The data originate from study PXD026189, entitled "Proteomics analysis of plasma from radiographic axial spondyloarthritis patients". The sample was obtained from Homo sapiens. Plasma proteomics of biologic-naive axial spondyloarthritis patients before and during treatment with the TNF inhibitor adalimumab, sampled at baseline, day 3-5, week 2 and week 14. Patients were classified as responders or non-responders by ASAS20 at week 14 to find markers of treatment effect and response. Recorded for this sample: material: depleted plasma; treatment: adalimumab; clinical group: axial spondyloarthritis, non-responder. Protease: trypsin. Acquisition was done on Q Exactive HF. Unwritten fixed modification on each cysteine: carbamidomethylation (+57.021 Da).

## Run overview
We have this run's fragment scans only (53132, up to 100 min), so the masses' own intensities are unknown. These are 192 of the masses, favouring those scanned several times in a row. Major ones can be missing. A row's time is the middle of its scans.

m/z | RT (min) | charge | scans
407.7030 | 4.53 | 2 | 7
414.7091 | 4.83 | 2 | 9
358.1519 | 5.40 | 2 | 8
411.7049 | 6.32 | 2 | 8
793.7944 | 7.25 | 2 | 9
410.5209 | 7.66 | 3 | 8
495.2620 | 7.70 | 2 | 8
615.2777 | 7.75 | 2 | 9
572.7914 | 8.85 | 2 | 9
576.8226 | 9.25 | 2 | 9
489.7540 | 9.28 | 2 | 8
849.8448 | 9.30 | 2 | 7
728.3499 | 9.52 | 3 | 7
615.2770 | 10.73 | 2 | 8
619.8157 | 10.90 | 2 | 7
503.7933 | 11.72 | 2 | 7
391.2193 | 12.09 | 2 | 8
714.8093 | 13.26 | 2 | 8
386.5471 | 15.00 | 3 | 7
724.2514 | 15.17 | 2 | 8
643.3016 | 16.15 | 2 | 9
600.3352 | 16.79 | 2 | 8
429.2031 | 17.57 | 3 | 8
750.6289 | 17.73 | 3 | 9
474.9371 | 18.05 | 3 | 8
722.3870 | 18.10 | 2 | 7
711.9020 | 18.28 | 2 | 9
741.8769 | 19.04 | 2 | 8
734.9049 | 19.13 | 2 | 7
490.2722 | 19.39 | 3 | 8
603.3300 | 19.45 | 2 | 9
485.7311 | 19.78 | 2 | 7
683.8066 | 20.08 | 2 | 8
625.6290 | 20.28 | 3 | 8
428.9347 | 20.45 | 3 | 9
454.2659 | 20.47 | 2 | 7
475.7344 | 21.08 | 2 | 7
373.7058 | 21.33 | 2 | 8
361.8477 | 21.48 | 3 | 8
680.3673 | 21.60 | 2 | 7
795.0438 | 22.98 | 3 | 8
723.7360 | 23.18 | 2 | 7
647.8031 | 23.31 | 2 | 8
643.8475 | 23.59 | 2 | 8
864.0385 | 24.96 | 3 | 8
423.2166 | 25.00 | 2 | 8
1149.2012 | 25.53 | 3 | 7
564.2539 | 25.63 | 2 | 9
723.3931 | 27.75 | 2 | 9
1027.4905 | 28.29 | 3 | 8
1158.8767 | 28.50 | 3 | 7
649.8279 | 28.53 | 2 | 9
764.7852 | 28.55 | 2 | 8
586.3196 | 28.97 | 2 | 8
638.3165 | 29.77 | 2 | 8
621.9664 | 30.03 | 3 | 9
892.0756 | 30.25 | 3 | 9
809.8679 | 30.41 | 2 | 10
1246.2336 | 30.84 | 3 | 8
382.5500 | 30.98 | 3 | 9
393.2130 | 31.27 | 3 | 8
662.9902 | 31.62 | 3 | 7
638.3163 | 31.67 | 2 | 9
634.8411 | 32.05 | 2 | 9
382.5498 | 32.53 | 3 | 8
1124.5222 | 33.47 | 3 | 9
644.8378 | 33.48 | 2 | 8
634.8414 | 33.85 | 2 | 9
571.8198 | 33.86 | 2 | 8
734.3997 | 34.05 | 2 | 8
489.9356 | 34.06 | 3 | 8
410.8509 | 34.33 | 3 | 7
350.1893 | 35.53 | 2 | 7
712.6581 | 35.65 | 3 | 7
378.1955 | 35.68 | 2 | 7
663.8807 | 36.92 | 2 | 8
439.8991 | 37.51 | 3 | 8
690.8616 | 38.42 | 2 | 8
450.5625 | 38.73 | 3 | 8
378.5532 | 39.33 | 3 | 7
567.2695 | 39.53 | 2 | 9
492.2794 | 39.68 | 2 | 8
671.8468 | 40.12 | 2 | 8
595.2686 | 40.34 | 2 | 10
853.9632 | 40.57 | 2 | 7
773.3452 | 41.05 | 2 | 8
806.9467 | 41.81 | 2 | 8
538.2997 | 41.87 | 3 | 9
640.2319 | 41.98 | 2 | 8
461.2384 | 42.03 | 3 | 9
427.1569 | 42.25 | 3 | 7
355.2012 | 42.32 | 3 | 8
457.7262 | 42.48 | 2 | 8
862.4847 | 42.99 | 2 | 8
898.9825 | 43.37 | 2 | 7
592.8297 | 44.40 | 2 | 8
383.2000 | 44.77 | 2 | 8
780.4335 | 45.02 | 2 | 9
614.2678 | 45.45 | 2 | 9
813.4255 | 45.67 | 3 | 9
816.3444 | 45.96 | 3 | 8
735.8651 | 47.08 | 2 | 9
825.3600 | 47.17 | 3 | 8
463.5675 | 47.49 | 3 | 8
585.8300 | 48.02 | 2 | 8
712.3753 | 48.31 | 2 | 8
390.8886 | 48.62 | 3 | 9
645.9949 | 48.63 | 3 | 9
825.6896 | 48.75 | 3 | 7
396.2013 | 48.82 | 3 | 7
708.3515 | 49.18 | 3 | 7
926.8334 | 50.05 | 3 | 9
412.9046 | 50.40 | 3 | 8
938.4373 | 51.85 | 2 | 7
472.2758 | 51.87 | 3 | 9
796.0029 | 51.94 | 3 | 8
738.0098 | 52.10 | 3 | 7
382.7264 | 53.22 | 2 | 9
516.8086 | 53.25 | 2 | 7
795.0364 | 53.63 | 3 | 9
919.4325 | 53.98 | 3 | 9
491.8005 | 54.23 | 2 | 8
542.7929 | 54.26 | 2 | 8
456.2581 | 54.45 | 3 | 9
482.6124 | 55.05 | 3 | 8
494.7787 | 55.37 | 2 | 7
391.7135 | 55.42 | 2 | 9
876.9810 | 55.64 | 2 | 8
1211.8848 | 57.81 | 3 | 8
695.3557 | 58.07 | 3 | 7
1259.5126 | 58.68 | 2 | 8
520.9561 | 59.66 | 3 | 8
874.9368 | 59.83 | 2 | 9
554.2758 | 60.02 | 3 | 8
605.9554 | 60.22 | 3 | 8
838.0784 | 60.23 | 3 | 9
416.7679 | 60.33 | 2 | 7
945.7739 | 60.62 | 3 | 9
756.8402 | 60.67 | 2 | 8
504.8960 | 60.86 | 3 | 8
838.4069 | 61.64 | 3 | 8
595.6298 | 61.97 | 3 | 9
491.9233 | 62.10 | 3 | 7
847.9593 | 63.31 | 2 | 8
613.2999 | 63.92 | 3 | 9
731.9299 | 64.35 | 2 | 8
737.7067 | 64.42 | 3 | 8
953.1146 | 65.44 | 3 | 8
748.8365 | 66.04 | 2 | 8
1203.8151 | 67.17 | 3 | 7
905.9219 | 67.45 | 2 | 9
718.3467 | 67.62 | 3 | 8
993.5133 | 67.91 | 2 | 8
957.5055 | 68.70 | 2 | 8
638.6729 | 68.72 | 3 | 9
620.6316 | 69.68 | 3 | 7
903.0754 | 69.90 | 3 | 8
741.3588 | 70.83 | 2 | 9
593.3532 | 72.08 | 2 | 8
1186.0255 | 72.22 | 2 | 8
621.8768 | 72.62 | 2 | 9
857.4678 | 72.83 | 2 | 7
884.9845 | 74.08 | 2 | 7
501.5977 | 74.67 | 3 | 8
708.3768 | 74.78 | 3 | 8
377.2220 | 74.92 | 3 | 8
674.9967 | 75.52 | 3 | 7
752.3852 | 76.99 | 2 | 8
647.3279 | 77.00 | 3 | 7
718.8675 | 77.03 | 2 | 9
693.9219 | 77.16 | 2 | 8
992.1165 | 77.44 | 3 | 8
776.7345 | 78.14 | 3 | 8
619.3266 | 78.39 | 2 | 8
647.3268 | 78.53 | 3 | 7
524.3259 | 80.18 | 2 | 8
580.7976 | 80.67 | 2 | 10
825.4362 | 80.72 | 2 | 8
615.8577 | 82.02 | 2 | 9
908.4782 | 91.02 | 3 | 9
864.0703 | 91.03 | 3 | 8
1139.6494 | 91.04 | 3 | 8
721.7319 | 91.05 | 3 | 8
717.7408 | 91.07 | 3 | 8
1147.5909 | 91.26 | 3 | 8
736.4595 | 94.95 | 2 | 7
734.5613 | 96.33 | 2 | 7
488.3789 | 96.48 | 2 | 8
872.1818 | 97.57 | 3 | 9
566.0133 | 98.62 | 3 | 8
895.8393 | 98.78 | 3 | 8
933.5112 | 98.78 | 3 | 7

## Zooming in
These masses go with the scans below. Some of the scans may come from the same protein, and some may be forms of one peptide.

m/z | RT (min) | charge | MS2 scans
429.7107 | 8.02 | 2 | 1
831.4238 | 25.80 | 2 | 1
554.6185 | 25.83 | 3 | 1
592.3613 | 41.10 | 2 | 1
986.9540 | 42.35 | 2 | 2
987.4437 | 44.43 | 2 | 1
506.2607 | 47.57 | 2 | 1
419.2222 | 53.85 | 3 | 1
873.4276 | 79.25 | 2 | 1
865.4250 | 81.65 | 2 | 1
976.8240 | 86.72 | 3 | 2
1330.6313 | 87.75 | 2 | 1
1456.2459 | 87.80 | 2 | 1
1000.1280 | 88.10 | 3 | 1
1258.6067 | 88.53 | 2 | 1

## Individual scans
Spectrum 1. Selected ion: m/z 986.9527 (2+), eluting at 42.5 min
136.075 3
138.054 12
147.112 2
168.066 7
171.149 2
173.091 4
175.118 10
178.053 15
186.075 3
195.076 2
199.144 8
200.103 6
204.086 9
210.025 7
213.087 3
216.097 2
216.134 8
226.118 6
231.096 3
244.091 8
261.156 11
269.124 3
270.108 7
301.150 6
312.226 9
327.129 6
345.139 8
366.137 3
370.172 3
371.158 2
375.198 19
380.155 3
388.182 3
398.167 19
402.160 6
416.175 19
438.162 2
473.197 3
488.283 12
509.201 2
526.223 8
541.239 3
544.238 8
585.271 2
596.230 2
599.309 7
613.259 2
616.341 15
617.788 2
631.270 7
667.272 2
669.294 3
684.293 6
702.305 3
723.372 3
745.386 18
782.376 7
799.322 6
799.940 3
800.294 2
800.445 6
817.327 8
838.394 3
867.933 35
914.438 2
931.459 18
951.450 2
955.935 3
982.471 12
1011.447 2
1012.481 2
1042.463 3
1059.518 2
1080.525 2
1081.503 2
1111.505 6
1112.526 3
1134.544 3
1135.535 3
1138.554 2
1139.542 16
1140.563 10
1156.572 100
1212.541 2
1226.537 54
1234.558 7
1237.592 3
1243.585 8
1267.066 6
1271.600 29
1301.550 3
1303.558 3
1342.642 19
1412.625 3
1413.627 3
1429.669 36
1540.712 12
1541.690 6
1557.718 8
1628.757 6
Putative peptide: GGETAQSADPQWEQLNNK (99%)
From: Heparin cofactor 2 (SERPIND1, P05546)
Fragment matches:
- y1, 147.11
- TA internal, 173.09
- AQ internal, 200.10
- DP internal, 213.09
- a3, 216.10
- PQ internal, 226.12
- ET internal, 231.10
- b3, 244.09
- y2, 261.16
- TAQ internal, 301.15
- b4-18, 327.13
- b4, 345.14
- SADP internal, 371.16
- y3, 375.20
- a5, 388.18
- b5-18, 398.17
- QSAD internal, 402.16
- b5, 416.18
- y4, 488.28
- b6-18, 526.22
- PQWE internal, 541.24
- b6, 544.24
- y5-17, 599.31
- b7-18, 613.26
- y5, 616.34
- b7, 631.27
- PQWEQ internal, 669.29
- b8-18, 684.29
- b8, 702.31
- y6, 745.39
- PQWEQL internal, 782.38
- b9-18, 799.32
- b9-17, 800.29
- b9, 817.33
- y7-17, 914.44
- y7, 931.46
- b11, 1042.46
- y8, 1059.52
- y9-18, 1138.55
- y9-17, 1139.54
- y9, 1156.57
- y10, 1271.60
- y11, 1342.64
- y12-17, 1412.63
- y12-17 isotope, 1413.63
- y12, 1429.67
- y13-17, 1540.71
- y13, 1557.72
- y14, 1628.76

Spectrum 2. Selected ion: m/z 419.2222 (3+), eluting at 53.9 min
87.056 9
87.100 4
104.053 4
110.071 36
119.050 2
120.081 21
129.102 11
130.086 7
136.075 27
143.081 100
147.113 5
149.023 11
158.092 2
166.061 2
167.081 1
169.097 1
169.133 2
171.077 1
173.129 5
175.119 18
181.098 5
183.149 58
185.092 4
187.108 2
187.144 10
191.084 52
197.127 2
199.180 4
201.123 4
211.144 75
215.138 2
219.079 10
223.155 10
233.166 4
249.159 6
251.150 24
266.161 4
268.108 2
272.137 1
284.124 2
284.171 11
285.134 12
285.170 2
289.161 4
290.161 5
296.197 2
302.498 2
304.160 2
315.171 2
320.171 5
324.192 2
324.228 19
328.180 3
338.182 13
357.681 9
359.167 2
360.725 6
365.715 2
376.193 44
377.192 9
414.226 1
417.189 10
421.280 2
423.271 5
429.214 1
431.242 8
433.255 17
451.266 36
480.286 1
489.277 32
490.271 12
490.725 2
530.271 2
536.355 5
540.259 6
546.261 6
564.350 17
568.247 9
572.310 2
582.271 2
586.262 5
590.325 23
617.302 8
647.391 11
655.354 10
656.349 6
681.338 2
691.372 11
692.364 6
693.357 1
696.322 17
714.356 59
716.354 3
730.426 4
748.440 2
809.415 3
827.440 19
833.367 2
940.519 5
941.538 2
Putative peptide: SMPLLPADFHK (99%)
From: Heparin cofactor 2 (SERPIND1, P05546)
Fragment matches:
- imm(M), 104.05
- imm(H), 110.07
- imm(F), 120.08
- y1-18, 129.10
- y1-17, 130.09
- y1, 147.11
- a2, 191.08
- b2, 219.08
- y2-18, 266.16
- PAD internal, 284.12
- y2, 284.17
- PLL internal, 324.23
- y6^2+, 357.68
- y7^2+, 414.23
- PLLP internal, 421.28
- b4, 429.21
- y3, 431.24
- y4, 546.26
- PADFH internal, 568.25
- y5, 617.30
- y6, 714.36
- y7, 827.44
- y8, 940.52

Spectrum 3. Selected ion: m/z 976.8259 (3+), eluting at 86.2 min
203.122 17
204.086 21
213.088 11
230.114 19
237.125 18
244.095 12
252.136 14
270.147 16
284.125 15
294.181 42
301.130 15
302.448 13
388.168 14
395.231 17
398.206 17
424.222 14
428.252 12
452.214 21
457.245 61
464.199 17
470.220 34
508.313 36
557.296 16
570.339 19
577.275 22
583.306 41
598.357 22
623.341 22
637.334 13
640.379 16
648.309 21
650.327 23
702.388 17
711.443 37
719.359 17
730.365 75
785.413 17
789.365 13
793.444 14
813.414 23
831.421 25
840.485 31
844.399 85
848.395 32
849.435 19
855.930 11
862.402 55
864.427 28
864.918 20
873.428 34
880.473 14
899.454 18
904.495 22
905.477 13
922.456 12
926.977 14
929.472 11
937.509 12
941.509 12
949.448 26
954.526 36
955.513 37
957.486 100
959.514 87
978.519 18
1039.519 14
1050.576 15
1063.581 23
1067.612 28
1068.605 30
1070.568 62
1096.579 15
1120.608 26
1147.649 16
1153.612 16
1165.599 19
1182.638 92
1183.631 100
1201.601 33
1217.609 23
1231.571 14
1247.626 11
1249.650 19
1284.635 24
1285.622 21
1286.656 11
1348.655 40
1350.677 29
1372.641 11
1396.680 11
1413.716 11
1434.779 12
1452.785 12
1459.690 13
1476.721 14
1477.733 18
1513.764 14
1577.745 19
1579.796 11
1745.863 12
Putative peptide: GLIKDALEN[Deamidated]IDPATQMM[Oxidation]ILNCIYFK (45%) / GLIKDALEN[Deamidated]IDPATQM[Oxidation]MILNCIYFK (35%) / GLIKDALENIDPATQM[Oxidation]MILNCIYFK at M+1 (15%)
From: Heparin cofactor 2 (SERPIND1, P05546)
Fragment matches (top candidate):
- DP internal, 213.09
- TQ internal, 230.11
- PAT-18 internal, 252.14
- PAT internal, 270.15
- DPA internal, 284.13
- y2, 294.18
- LNC internal, 388.17
- PATQ internal, 398.21
- IYF internal, 424.22
- IKDA internal, 428.25
- y3, 457.25
- y4, 570.34
- b11-18^2+, 583.31
- b6, 598.36
- b7, 711.44
- y5, 730.37
- y12^2+, 789.37
- b8, 840.49
- y6, 844.40
- y14-18^2+, 864.43
- y14-17^2+, 864.92
- y14^2+, 873.43
- b9-18, 937.51
- b9, 955.51
- y7, 957.49
- b10-18, 1050.58
- b10, 1068.61
- y8, 1070.57
- y9-64, 1153.61
- b11-18, 1165.60
- b11, 1183.63
- y9, 1217.61
- y10, 1348.66
- b14, 1452.79
- y11-17, 1459.69
- y11, 1476.72
- y11 isotope, 1477.73
- y12-64, 1513.76
- y12, 1577.75
- y14, 1745.86

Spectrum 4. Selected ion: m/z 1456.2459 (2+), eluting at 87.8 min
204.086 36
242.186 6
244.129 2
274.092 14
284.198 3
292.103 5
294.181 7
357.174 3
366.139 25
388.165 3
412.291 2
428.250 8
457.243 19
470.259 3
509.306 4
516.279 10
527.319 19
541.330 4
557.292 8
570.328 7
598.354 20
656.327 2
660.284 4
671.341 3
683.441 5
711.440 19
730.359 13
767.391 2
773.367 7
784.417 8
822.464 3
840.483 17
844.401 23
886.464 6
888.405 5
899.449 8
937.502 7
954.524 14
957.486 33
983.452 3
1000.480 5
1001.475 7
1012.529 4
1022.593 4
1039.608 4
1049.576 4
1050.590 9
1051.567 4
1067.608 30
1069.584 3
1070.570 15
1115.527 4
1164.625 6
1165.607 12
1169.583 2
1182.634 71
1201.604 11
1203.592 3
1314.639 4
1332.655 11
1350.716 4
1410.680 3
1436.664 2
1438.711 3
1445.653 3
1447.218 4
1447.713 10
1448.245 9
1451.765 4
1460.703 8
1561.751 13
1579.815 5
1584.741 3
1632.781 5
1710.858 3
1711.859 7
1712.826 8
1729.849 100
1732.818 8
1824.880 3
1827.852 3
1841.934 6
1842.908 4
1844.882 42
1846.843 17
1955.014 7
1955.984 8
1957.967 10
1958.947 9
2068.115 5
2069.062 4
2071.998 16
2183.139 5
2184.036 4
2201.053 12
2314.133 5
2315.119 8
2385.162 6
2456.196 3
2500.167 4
Putative peptide: GLIKDALENIDPATQMMILNCIYFK (99%)
From: Heparin cofactor 2 (SERPIND1, P05546)
Fragment matches:
- IK internal, 242.19
- KD internal, 244.13
- b3, 284.20
- y2, 294.18
- LEN internal, 357.17
- LNC internal, 388.17
- b4, 412.29
- IKDA internal, 428.25
- y3, 457.24
- LENI internal, 470.26
- b5-18, 509.31
- b5, 527.32
- y4, 570.33
- b6, 598.35
- PATQMM internal, 660.28
- a7, 683.44
- b7, 711.44
- y5, 730.36
- b8-18, 822.46
- b8, 840.48
- y6, 844.40
- b9-17, 937.50
- b9, 954.52
- y7, 957.49
- a10, 1039.61
- b10-17, 1050.59
- b10, 1067.61
- y8, 1070.57
- b11-18, 1164.63
- b11-17, 1165.61
- b11, 1182.63
- y9, 1201.60
- y22^2+, 1314.64
- y10, 1332.66
- b13, 1350.72
- precursor-18^2+, 1447.22
- precursor-17^2+, 1447.71
- b14, 1451.77
- y11, 1460.70
- y12, 1561.75
- b15, 1579.82
- y13, 1632.78
- b16, 1710.86
- y14-18, 1711.86
- y14-17, 1712.83
- y14, 1729.85
- b17-17, 1824.88
- y15-17, 1827.85
- b17, 1841.93
- y15, 1844.88
- b18, 1955.01
- y16, 1957.97
- y17, 2072.00
- y18-17, 2184.04
- y18, 2201.05
- y19, 2314.13
- y19 isotope, 2315.12
- y20, 2385.16
- y21, 2500.17

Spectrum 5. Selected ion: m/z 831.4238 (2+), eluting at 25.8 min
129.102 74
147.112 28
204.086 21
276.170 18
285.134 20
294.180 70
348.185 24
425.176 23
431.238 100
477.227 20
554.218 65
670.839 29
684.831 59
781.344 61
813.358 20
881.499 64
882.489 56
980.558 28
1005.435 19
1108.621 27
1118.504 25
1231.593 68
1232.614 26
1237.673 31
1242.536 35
Putative peptide: GETHEQVHSILHFK (99%)
From: Heparin cofactor 2 (SERPIND1, P05546)
Fragment matches:
- y1-18, 129.10
- y1, 147.11
- y2-18, 276.17
- HF internal, 285.13
- y2, 294.18
- b4, 425.18
- y3, 431.24
- b5, 554.22
- b12^2+, 684.83
- b7, 781.34
- y7, 881.50
- y8, 980.56
- b9, 1005.44
- y9, 1108.62
- b10, 1118.50
- b11, 1231.59
- y10, 1237.67

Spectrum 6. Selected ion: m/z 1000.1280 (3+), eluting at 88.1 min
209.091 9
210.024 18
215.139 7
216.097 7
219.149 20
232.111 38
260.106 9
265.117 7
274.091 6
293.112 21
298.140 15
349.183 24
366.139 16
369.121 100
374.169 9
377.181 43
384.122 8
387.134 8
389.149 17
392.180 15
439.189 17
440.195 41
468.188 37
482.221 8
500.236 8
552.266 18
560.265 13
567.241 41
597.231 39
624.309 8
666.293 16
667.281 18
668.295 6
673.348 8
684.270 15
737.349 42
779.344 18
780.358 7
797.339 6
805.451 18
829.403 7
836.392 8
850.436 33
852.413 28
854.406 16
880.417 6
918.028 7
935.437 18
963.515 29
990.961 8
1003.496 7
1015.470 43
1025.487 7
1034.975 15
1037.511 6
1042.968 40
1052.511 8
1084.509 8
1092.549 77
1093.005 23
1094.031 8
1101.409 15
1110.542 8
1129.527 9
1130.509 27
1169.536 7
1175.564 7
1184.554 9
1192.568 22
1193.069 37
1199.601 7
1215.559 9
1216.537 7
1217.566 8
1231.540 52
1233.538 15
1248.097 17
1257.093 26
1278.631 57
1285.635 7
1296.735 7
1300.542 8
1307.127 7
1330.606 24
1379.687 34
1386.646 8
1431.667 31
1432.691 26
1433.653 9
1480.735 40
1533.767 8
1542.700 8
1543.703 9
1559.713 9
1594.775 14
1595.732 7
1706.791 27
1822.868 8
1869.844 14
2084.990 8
Putative peptide: EPCVESLVSQYFQTVTDYGKDLM[Dioxidation]EK (90%)
From: Apolipoprotein A-II (APOA2, P02652)
Fragment matches:
- b2-18, 209.09
- b3-18, 369.12
- FQT internal, 377.18
- b3, 387.13
- CVE internal, 389.15
- y3, 439.19
- b4-18, 468.19
- y4, 552.27
- b5-18, 597.23
- b6-18, 684.27
- y13^2+, 780.36
- b7-18, 797.34
- y7, 852.41
- y15^2+, 935.44
- y16-17^2+, 990.96
- y8, 1015.47
- y17^2+, 1042.97
- b10, 1129.53
- y9, 1130.51
- y20^2+, 1192.57
- y20^2+ isotope, 1193.07
- b21-17^2+, 1215.56
- y10, 1231.54
- y21-18^2+, 1248.10
- y21^2+, 1257.09
- y11, 1330.61
- y23^2+, 1386.65
- y12, 1431.67
- y13-17, 1542.70
- y13-17 isotope, 1543.70
- y13, 1559.71
- y14, 1706.79
- y15, 1869.84

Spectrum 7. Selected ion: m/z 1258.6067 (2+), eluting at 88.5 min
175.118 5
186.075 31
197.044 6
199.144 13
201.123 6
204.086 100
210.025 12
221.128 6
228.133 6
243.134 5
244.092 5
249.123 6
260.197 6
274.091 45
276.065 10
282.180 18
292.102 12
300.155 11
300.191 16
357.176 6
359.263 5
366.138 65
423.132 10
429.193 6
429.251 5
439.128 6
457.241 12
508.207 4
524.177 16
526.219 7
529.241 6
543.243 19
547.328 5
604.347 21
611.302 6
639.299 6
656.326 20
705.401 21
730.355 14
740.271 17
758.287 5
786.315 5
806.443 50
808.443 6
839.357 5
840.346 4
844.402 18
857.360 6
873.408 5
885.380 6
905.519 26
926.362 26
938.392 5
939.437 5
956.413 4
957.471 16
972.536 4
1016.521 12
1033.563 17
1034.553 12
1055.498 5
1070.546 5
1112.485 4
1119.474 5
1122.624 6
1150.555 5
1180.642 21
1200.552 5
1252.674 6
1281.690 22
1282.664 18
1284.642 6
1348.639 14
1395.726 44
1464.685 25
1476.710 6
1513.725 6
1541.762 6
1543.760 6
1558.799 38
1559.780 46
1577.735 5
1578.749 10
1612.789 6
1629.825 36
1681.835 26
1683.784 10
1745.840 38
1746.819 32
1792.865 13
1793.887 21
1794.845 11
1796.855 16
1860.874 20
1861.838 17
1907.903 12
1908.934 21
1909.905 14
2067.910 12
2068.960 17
Relative to scan 4, this peptide measures about 395.28 Da lighter. Shared peaks include scan 4's y3, y5, y6 and y7.
Putative peptide: DALENIDPATQMM[Oxidation]ILNCIYFK (50%) / DALENIDPATQM[Oxidation]MILNCIYFK (35%)
Positional isomers that this scan does not fully resolve.
From: Heparin cofactor 2 (SERPIND1, P05546)
Fragment matches (top candidate):
- b3, 300.16
- b4, 429.19
- y3, 457.24
- b5-17, 526.22
- b5, 543.24
- b6-17, 639.30
- b6, 656.33
- y5, 730.36
- y6, 844.40
- y14^2+, 873.41
- b9, 939.44
- y7, 957.47
- b11-18, 1150.56
- y10-64, 1284.64
- y10, 1348.64
- y11, 1476.71
- y12, 1577.74
- y14-64, 1681.84
- y14, 1745.84
- y15-64, 1796.86
- y15, 1860.87
Probable co-eluting peptide: VVTFCDYAYNTFQVTTGGMVLK [z=2] - b2 199.14, y2 260.20, b3 300.19, y3 359.26, y5 547.33, y6 604.35, y8 806.44, b7 885.38, b8 956.41, y10 1033.56, b9 1119.47, y11 1180.64, y13 1395.73, y15 1629.83, y17 1907.90

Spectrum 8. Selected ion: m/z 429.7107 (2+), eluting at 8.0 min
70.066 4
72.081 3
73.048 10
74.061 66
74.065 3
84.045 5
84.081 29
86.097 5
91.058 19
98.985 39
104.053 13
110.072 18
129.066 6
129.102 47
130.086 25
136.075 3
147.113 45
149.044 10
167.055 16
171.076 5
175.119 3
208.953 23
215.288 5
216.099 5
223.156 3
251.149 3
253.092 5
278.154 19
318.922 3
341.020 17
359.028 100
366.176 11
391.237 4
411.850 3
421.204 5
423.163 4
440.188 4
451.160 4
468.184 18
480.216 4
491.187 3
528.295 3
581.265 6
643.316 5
Putative peptide: TNN[Deamidated]HIMK (98%)
From: Heparin cofactor 2 (SERPIND1, P05546)
Fragment matches:
- a1, 74.06
- imm(K-17), 84.08
- imm(L/I), 86.10
- imm(M), 104.05
- imm(H), 110.07
- y1-18, 129.10
- y1-17, 130.09
- y1, 147.11
- b2, 216.10
- y2, 278.15
- N[Deamidated]HI internal, 366.18
- y3, 391.24
- precursor-17^2+, 421.20
- a4, 440.19
- b4-17, 451.16
- b4, 468.18
- y4, 528.30
- b5, 581.27
- y5, 643.32

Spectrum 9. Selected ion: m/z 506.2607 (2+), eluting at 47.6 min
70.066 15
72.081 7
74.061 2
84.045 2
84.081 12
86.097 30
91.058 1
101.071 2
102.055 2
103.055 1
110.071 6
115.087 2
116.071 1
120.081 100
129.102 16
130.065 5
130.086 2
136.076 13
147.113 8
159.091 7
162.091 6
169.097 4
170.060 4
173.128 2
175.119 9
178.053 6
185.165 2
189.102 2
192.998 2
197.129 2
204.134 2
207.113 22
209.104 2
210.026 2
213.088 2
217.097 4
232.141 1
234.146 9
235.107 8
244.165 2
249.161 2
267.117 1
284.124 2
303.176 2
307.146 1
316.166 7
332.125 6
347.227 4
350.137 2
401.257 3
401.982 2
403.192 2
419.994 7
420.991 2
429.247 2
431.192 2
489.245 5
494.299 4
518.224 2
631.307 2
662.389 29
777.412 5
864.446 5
Putative peptide: FSDPAFISK (99%)
From: Heparin cofactor 2 (SERPIND1, P05546)
Fragment matches:
- imm(P), 70.07
- imm(K-17), 84.08
- imm(L/I), 86.10
- imm(F), 120.08
- y1-18, 129.10
- y1-17, 130.09
- y1, 147.11
- PA internal, 169.10
- a2, 207.11
- DP internal, 213.09
- b2-18, 217.10
- y2, 234.15
- b2, 235.11
- DPA internal, 284.12
- PAF internal, 316.17
- b3-18, 332.13
- y3, 347.23
- b3, 350.14
- PAFI internal, 429.25
- DPAF internal, 431.19
- y4, 494.30
- b5, 518.22
- y6, 662.39
- y7, 777.41
- y8, 864.45

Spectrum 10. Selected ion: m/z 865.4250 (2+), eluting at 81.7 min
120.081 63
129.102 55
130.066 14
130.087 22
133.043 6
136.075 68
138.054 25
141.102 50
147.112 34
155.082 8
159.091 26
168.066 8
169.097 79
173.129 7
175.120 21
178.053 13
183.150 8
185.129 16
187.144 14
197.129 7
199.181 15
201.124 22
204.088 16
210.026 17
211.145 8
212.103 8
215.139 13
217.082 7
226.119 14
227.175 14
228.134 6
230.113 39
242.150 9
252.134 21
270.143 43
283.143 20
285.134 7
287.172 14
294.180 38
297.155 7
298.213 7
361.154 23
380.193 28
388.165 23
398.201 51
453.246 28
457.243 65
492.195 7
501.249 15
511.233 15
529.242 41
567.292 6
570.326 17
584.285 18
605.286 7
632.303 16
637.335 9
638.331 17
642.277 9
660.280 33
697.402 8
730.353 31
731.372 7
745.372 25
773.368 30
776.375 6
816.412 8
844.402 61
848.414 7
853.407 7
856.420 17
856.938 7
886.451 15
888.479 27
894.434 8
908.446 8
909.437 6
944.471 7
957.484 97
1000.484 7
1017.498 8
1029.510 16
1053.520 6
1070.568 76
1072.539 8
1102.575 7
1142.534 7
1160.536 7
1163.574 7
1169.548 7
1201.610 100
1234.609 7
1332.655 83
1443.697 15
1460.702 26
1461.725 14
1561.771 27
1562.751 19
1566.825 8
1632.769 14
Against scan 4, the neutral mass is about 1181.64 Da lighter. Shared peaks include scan 4's y5, y6, y7, y8, y9, y10, y11 and y12. Shifted by that mass: scan 4's b17 to 660.28 (b6 here), b18 to 773.37 (b7 here).
Putative peptide: PATQMMILNCIYFK (99%)
From: Heparin cofactor 2 (SERPIND1, P05546)
Fragment matches:
- imm(F), 120.08
- y1-18, 129.10
- y1-17, 130.09
- imm(C(cam)), 133.04
- imm(Y), 136.08
- a2, 141.10
- y1, 147.11
- b2, 169.10
- IL-28 internal, 199.18
- TQ-18 internal, 212.10
- IL internal, 227.18
- LN internal, 228.13
- TQ internal, 230.11
- a3, 242.15
- b3-18, 252.13
- b3, 270.14
- y2, 294.18
- TQM internal, 361.15
- b4-18, 380.19
- LNC internal, 388.17
- b4, 398.20
- y3, 457.24
- TQMM internal, 492.20
- a5, 501.25
- b5-18, 511.23
- b5, 529.24
- y4, 570.33
- b6-18, 642.28
- b6, 660.28
- y5, 730.35
- a7, 745.37
- b7, 773.37
- y6, 844.40
- precursor-18^2+, 856.42
- b8, 886.45
- y7, 957.48
- b9, 1000.48
- y8, 1070.57
- b10, 1160.54
- y9, 1201.61
- y10, 1332.66
- y11-17, 1443.70
- y11, 1460.70
- y12, 1561.77

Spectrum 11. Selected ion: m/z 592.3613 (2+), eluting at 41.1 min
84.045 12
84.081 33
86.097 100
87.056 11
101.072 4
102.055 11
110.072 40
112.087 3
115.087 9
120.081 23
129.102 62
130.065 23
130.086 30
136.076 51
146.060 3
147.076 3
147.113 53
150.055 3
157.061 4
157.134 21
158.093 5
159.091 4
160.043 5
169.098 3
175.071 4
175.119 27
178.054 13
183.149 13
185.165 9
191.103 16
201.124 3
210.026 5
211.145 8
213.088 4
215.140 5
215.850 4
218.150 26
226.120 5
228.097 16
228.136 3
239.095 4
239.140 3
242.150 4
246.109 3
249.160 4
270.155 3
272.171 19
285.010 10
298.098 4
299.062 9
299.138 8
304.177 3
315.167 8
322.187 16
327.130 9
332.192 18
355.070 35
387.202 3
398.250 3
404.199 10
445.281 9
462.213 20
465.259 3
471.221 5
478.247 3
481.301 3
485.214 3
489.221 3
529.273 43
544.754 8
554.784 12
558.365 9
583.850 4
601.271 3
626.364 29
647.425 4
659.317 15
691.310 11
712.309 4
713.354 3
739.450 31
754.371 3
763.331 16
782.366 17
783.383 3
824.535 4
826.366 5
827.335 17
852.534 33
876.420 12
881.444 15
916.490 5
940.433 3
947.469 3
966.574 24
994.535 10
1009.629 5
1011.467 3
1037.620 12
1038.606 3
Putative peptide: IQRLN[Deamidated]ILNAK (95%)
From: Heparin cofactor 2 (SERPIND1, P05546)
Fragment matches:
- imm(Q-17), 84.05
- imm(K-17), 84.08
- imm(L/I), 86.10
- imm(N), 87.06
- imm(Q), 101.07
- imm(R-17), 112.09
- y1-18, 129.10
- y1-17, 130.09
- y1, 147.11
- y2-17, 201.12
- y2, 218.15
- b2, 242.15
- y3-17, 315.17
- y3, 332.19
- b3, 398.25
- y4, 445.28
- y5, 558.37
- precursor-17^2+, 583.85
- b5, 626.36
- b6, 739.45
- a7, 824.54
- b7, 852.53
- b8, 966.57
- b9, 1037.62

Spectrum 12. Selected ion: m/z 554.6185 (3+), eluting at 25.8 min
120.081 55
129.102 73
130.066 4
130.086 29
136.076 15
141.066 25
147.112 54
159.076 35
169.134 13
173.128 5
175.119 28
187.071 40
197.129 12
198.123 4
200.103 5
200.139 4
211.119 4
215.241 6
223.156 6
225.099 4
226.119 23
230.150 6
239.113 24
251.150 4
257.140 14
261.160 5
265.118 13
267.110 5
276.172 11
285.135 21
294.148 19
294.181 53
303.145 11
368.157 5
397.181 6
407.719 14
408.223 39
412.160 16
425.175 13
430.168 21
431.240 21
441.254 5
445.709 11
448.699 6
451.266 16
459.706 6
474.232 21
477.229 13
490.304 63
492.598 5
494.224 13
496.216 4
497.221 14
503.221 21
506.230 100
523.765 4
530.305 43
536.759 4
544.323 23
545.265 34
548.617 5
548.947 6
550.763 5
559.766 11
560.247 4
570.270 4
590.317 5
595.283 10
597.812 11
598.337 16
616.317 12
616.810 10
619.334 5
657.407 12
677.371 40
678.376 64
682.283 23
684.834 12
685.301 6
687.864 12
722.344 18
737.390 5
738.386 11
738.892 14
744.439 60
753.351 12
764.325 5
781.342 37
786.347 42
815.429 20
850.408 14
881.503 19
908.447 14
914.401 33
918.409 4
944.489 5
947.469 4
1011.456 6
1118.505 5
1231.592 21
The same neutral mass as scan 5, at another charge and at about the same time. The peaks in common include scan 5's b7, b10, b11, b12^2+, y1, y2, y3 and y7.
Putative peptide: GETHEQVHSILHFK (99%)
From: Heparin cofactor 2 (SERPIND1, P05546)
Fragment matches:
- imm(F), 120.08
- y1-18, 129.10
- y1-17, 130.09
- y1, 147.11
- a2, 159.08
- b2, 187.07
- y2-18, 276.17
- y2, 294.18
- ETH internal, 368.16
- a4, 397.18
- b4, 425.18
- y3, 431.24
- y7^2+, 441.25
- HSIL internal, 451.27
- b8^2+, 459.71
- y12^3+, 492.60
- b9-18^2+, 494.22
- THEQ internal, 496.22
- b9^2+, 503.22
- y4, 544.32
- precursor-18^3+, 548.62
- precursor-17^3+, 548.95
- b10-18^2+, 550.76
- b10^2+, 559.77
- b11^2+, 616.32
- y10^2+, 619.33
- y5, 657.41
- b6, 682.28
- b12^2+, 684.83
- y11^2+, 687.86
- y12^2+, 738.39
- y12^2+ isotope, 738.89
- y6, 744.44
- a7, 753.35
- b7-17, 764.33
- b7, 781.34
- y7, 881.50
- b8, 918.41
- b10, 1118.51
- b11, 1231.59

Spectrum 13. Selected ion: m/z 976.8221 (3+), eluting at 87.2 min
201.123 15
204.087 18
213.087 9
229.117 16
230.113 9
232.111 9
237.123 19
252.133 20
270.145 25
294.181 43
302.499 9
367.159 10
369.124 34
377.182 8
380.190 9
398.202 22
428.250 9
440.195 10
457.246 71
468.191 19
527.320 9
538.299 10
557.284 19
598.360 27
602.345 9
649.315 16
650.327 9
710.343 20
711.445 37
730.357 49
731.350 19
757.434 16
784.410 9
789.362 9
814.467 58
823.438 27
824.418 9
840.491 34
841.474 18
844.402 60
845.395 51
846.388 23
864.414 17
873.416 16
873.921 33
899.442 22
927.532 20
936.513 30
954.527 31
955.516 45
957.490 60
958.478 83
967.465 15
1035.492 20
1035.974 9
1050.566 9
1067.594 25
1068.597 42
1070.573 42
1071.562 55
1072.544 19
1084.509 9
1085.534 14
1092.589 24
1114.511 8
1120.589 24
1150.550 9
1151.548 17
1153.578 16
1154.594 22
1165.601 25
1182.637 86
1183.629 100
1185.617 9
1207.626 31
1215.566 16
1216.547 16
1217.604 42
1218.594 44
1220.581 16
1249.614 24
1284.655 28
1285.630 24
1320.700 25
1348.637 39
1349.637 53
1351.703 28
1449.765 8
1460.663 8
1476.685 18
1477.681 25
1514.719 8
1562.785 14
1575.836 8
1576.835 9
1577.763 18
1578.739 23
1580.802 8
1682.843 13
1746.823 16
Relative to scan 4, this peptide measures about 16.97 Da heavier. Shared peaks include that scan's b10, b11, y2, y3, y5, y6, y7 and y8. Moved by the same mass: scan 4's y11 to 1477.68, y12 to 1578.74, y14 to 1746.82.
Putative peptide: GLIKDALENIDPATQ[Deamidated]MM[Oxidation]ILNCIYFK (50%) / GLIKDALENIDPATQMM[Oxidation]ILN[Deamidated]CIYFK (35%) / GLIKDALEN[Deamidated]IDPATQMM[Oxidation]ILNCIYFK (10%)
Positional isomers that this scan does not fully resolve.
From: Heparin cofactor 2 (SERPIND1, P05546)
Fragment matches (top candidate):
- PAT-18 internal, 252.13
- PAT internal, 270.15
- y2, 294.18
- IKDA internal, 428.25
- y3, 457.25
- b5, 527.32
- b6, 598.36
- b7, 711.45
- y5, 730.36
- b8, 840.49
- y6, 844.40
- y14^2+, 873.92
- b9-18, 936.51
- b9, 954.53
- y7, 957.49
- y17-18^2+, 1035.97
- b10-17, 1050.57
- b10, 1067.59
- y8, 1070.57
- b11-17, 1165.60
- b11, 1182.64
- y9, 1217.60
- y10-64, 1284.66
- y10, 1348.64
- y10 isotope, 1349.64
- y11-17, 1460.66
- y11, 1477.68
- b15-18, 1562.79
- y12, 1578.74
- b15, 1580.80
- y14, 1746.82

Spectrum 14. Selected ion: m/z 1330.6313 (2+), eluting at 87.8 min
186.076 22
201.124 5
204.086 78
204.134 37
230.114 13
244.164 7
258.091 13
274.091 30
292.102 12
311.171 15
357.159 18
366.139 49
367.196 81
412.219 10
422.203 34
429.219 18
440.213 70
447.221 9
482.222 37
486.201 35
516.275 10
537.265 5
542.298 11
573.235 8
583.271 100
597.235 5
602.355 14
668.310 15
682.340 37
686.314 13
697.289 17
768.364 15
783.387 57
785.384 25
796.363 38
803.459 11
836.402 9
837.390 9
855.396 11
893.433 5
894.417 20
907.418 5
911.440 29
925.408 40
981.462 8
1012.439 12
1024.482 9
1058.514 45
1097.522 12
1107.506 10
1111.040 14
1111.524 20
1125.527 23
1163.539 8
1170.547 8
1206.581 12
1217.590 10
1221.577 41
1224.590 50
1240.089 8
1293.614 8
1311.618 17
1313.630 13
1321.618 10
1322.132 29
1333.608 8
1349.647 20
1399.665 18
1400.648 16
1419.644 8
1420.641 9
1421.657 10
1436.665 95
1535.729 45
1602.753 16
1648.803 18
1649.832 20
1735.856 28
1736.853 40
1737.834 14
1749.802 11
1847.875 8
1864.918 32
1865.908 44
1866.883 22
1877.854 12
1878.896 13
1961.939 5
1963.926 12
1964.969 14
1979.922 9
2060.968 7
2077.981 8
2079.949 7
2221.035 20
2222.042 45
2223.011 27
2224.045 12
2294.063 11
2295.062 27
Putative peptide: [Gln->pyro-Glu]-QAKEPCVESLVSQYFQTVTDYGK (99%)
From: Apolipoprotein A-II (APOA2, P02652)
Fragment matches:
- SL internal, 201.12
- y2, 204.13
- QT internal, 230.11
- PC internal, 258.09
- b3, 311.17
- PCV internal, 357.16
- y3, 367.20
- a4, 412.22
- b4-18, 422.20
- b4, 440.21
- y4, 482.22
- EPCV internal, 486.20
- b5, 537.27
- PCVES internal, 573.24
- y5, 583.27
- y6, 682.34
- PCVESL internal, 686.31
- b6, 697.29
- y13^2+, 768.36
- y7, 783.39
- b7, 796.36
- y8-18, 893.43
- y8-17, 894.42
- y8, 911.44
- b8, 925.41
- b17-17^2+, 981.46
- b9, 1012.44
- y9, 1058.51
- a10, 1097.52
- b10-18, 1107.51
- y19^2+, 1111.04
- b10, 1125.53
- b11-18, 1206.58
- y10, 1221.58
- b11, 1224.59
- b12-18, 1293.61
- b12, 1311.62
- precursor-18^2+, 1321.62
- precursor-17^2+, 1322.13
- y11, 1349.65
- y12-17, 1419.64
- y12-17 isotope, 1420.64
- b13-18, 1421.66
- y12, 1436.67
- y13, 1535.73
- b14, 1602.75
- y14, 1648.80
- y15, 1735.86
- y15 isotope, 1736.85
- b15, 1749.80
- y16-17, 1847.88
- y16, 1864.92
- y16 isotope, 1865.91
- b16, 1877.85
- b18-17, 2060.97
- b18, 2077.98
- y19, 2221.04
- y19 isotope, 2222.04
- b20, 2294.06
- b20 isotope, 2295.06

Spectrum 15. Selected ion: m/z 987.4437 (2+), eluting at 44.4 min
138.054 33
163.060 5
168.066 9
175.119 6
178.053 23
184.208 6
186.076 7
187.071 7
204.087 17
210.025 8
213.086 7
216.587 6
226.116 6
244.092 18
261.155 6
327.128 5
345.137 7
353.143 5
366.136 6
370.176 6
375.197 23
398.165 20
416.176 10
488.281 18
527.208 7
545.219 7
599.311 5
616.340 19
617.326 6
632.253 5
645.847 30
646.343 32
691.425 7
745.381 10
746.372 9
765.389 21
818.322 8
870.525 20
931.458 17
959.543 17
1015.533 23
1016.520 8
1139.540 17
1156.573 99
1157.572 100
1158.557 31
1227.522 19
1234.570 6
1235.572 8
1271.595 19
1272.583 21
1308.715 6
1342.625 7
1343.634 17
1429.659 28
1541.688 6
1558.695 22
Relative to scan 1, the neutral mass is about 0.98 Da heavier. The peaks in common include that scan's y4, y5, y6, y7, y9, y10, y11 and y12. Moved by the same mass: that scan's b6 to 545.22, b7 to 632.25, b9 to 818.32, y13 to 1558.70.
Putative peptide: GGETAQ[Deamidated]SADPQWEQLNNK (99%)
From: Heparin cofactor 2 (SERPIND1, P05546)
Fragment matches:
- GE internal, 187.07
- DP internal, 213.09
- PQ internal, 226.12
- b3, 244.09
- y2, 261.16
- b4-18, 327.13
- b4, 345.14
- y3, 375.20
- b5-18, 398.17
- b5, 416.18
- y4, 488.28
- b6-18, 527.21
- b6, 545.22
- y5-17, 599.31
- y5, 616.34
- b7, 632.25
- y6, 745.38
- b9, 818.32
- y7, 931.46
- y9-17, 1139.54
- y9, 1156.57
- y9 isotope, 1157.57
- y10, 1271.60
- y11, 1342.63
- y12, 1429.66
- y13-17, 1541.69
- y13, 1558.70

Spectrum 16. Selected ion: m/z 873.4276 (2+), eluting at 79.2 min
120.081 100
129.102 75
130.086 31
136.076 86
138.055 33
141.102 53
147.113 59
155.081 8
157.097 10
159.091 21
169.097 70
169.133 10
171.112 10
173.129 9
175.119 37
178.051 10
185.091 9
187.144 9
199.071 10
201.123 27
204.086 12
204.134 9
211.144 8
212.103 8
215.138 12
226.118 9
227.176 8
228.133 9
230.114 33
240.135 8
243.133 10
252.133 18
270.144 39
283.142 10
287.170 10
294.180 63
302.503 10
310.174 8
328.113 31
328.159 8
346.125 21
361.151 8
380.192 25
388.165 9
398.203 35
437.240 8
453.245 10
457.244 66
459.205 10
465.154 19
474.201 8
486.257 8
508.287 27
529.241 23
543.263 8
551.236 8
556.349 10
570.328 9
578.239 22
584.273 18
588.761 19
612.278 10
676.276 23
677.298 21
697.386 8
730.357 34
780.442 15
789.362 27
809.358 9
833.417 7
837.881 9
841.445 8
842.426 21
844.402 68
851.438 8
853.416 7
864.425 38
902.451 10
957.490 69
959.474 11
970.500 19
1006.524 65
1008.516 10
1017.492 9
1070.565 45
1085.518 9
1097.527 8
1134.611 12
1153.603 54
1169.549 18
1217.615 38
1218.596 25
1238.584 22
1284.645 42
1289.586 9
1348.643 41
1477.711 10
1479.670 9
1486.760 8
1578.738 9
Against scan 10, this peptide measures about 16.01 Da heavier. Recurring here: scan 10's y1, y2, y3, y4, y5, y6, y7 and y8. Moved by the same mass: that scan's b6 to 676.28, b7 to 789.36, b8 to 902.45, y9 to 1217.62, y10 to 1348.64.
Putative peptide: PATQMM[Oxidation]ILNCIYFK (99%)
From: Heparin cofactor 2 (SERPIND1, P05546)
Fragment matches:
- imm(F), 120.08
- y1-18, 129.10
- y1-17, 130.09
- imm(Y), 136.08
- a2, 141.10
- y1, 147.11
- b2, 169.10
- TQ-18 internal, 212.10
- IL internal, 227.18
- LN internal, 228.13
- TQ internal, 230.11
- b3-18, 252.13
- b3, 270.14
- y2, 294.18
- TQM internal, 361.15
- b4-18, 380.19
- LNC internal, 388.17
- b4, 398.20
- y3, 457.24
- b5, 529.24
- y4, 570.33
- b6-64, 612.28
- b6, 676.28
- y5, 730.36
- b7, 789.36
- y6, 844.40
- precursor-18^2+, 864.43
- b8, 902.45
- y7, 957.49
- y8, 1070.57
- y9-64, 1153.60
- y9, 1217.62
- y10-64, 1284.65
- y10, 1348.64

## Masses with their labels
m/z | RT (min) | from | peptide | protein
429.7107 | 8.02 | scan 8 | TNN[Deamidated]HIMK | SERPIND1
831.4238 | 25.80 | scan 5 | GETHEQVHSILHFK | SERPIND1
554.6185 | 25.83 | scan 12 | GETHEQVHSILHFK | SERPIND1
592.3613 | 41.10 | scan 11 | IQRLN[Deamidated]ILNAK | SERPIND1
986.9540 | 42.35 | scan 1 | GGETAQSADPQWEQLNNK | SERPIND1
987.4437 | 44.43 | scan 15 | GGETAQ[Deamidated]SADPQWEQLNNK | SERPIND1
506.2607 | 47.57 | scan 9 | FSDPAFISK | SERPIND1
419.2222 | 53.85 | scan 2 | SMPLLPADFHK | SERPIND1
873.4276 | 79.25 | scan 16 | PATQMM[Oxidation]ILNCIYFK | SERPIND1
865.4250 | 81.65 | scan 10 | PATQMMILNCIYFK | SERPIND1
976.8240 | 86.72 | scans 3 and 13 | GLIKDALENIDPATQ[Deamidated]MM[Oxidation]ILNCIYFK (site uncertain) | SERPIND1
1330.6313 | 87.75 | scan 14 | [Gln->pyro-Glu]-QAKEPCVESLVSQYFQTVTDYGK | APOA2
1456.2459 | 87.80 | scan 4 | GLIKDALENIDPATQMMILNCIYFK | SERPIND1
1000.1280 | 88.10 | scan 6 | EPCVESLVSQYFQTVTDYGKDLM[Dioxidation]EK | APOA2
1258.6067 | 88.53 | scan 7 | DALENIDPATQMM[Oxidation]ILNCIYFK (site uncertain) | SERPIND1

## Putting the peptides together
- Scans 1, 2, 3, 4, 5, 7, 8, 9, 10, 11, 12, 13, 15 and 16: 9 peptides of Heparin cofactor 2 (SERPIND1, P05546). These scans cover residues 31-48, 51-61, 123-132, 171-184, 253-268 and 272-296 of its 499 residues.
- Scans 6 and 14: 2 peptides of Apolipoprotein A-II (APOA2, P02652). These scans cover residues 24-51 of its 100 residues.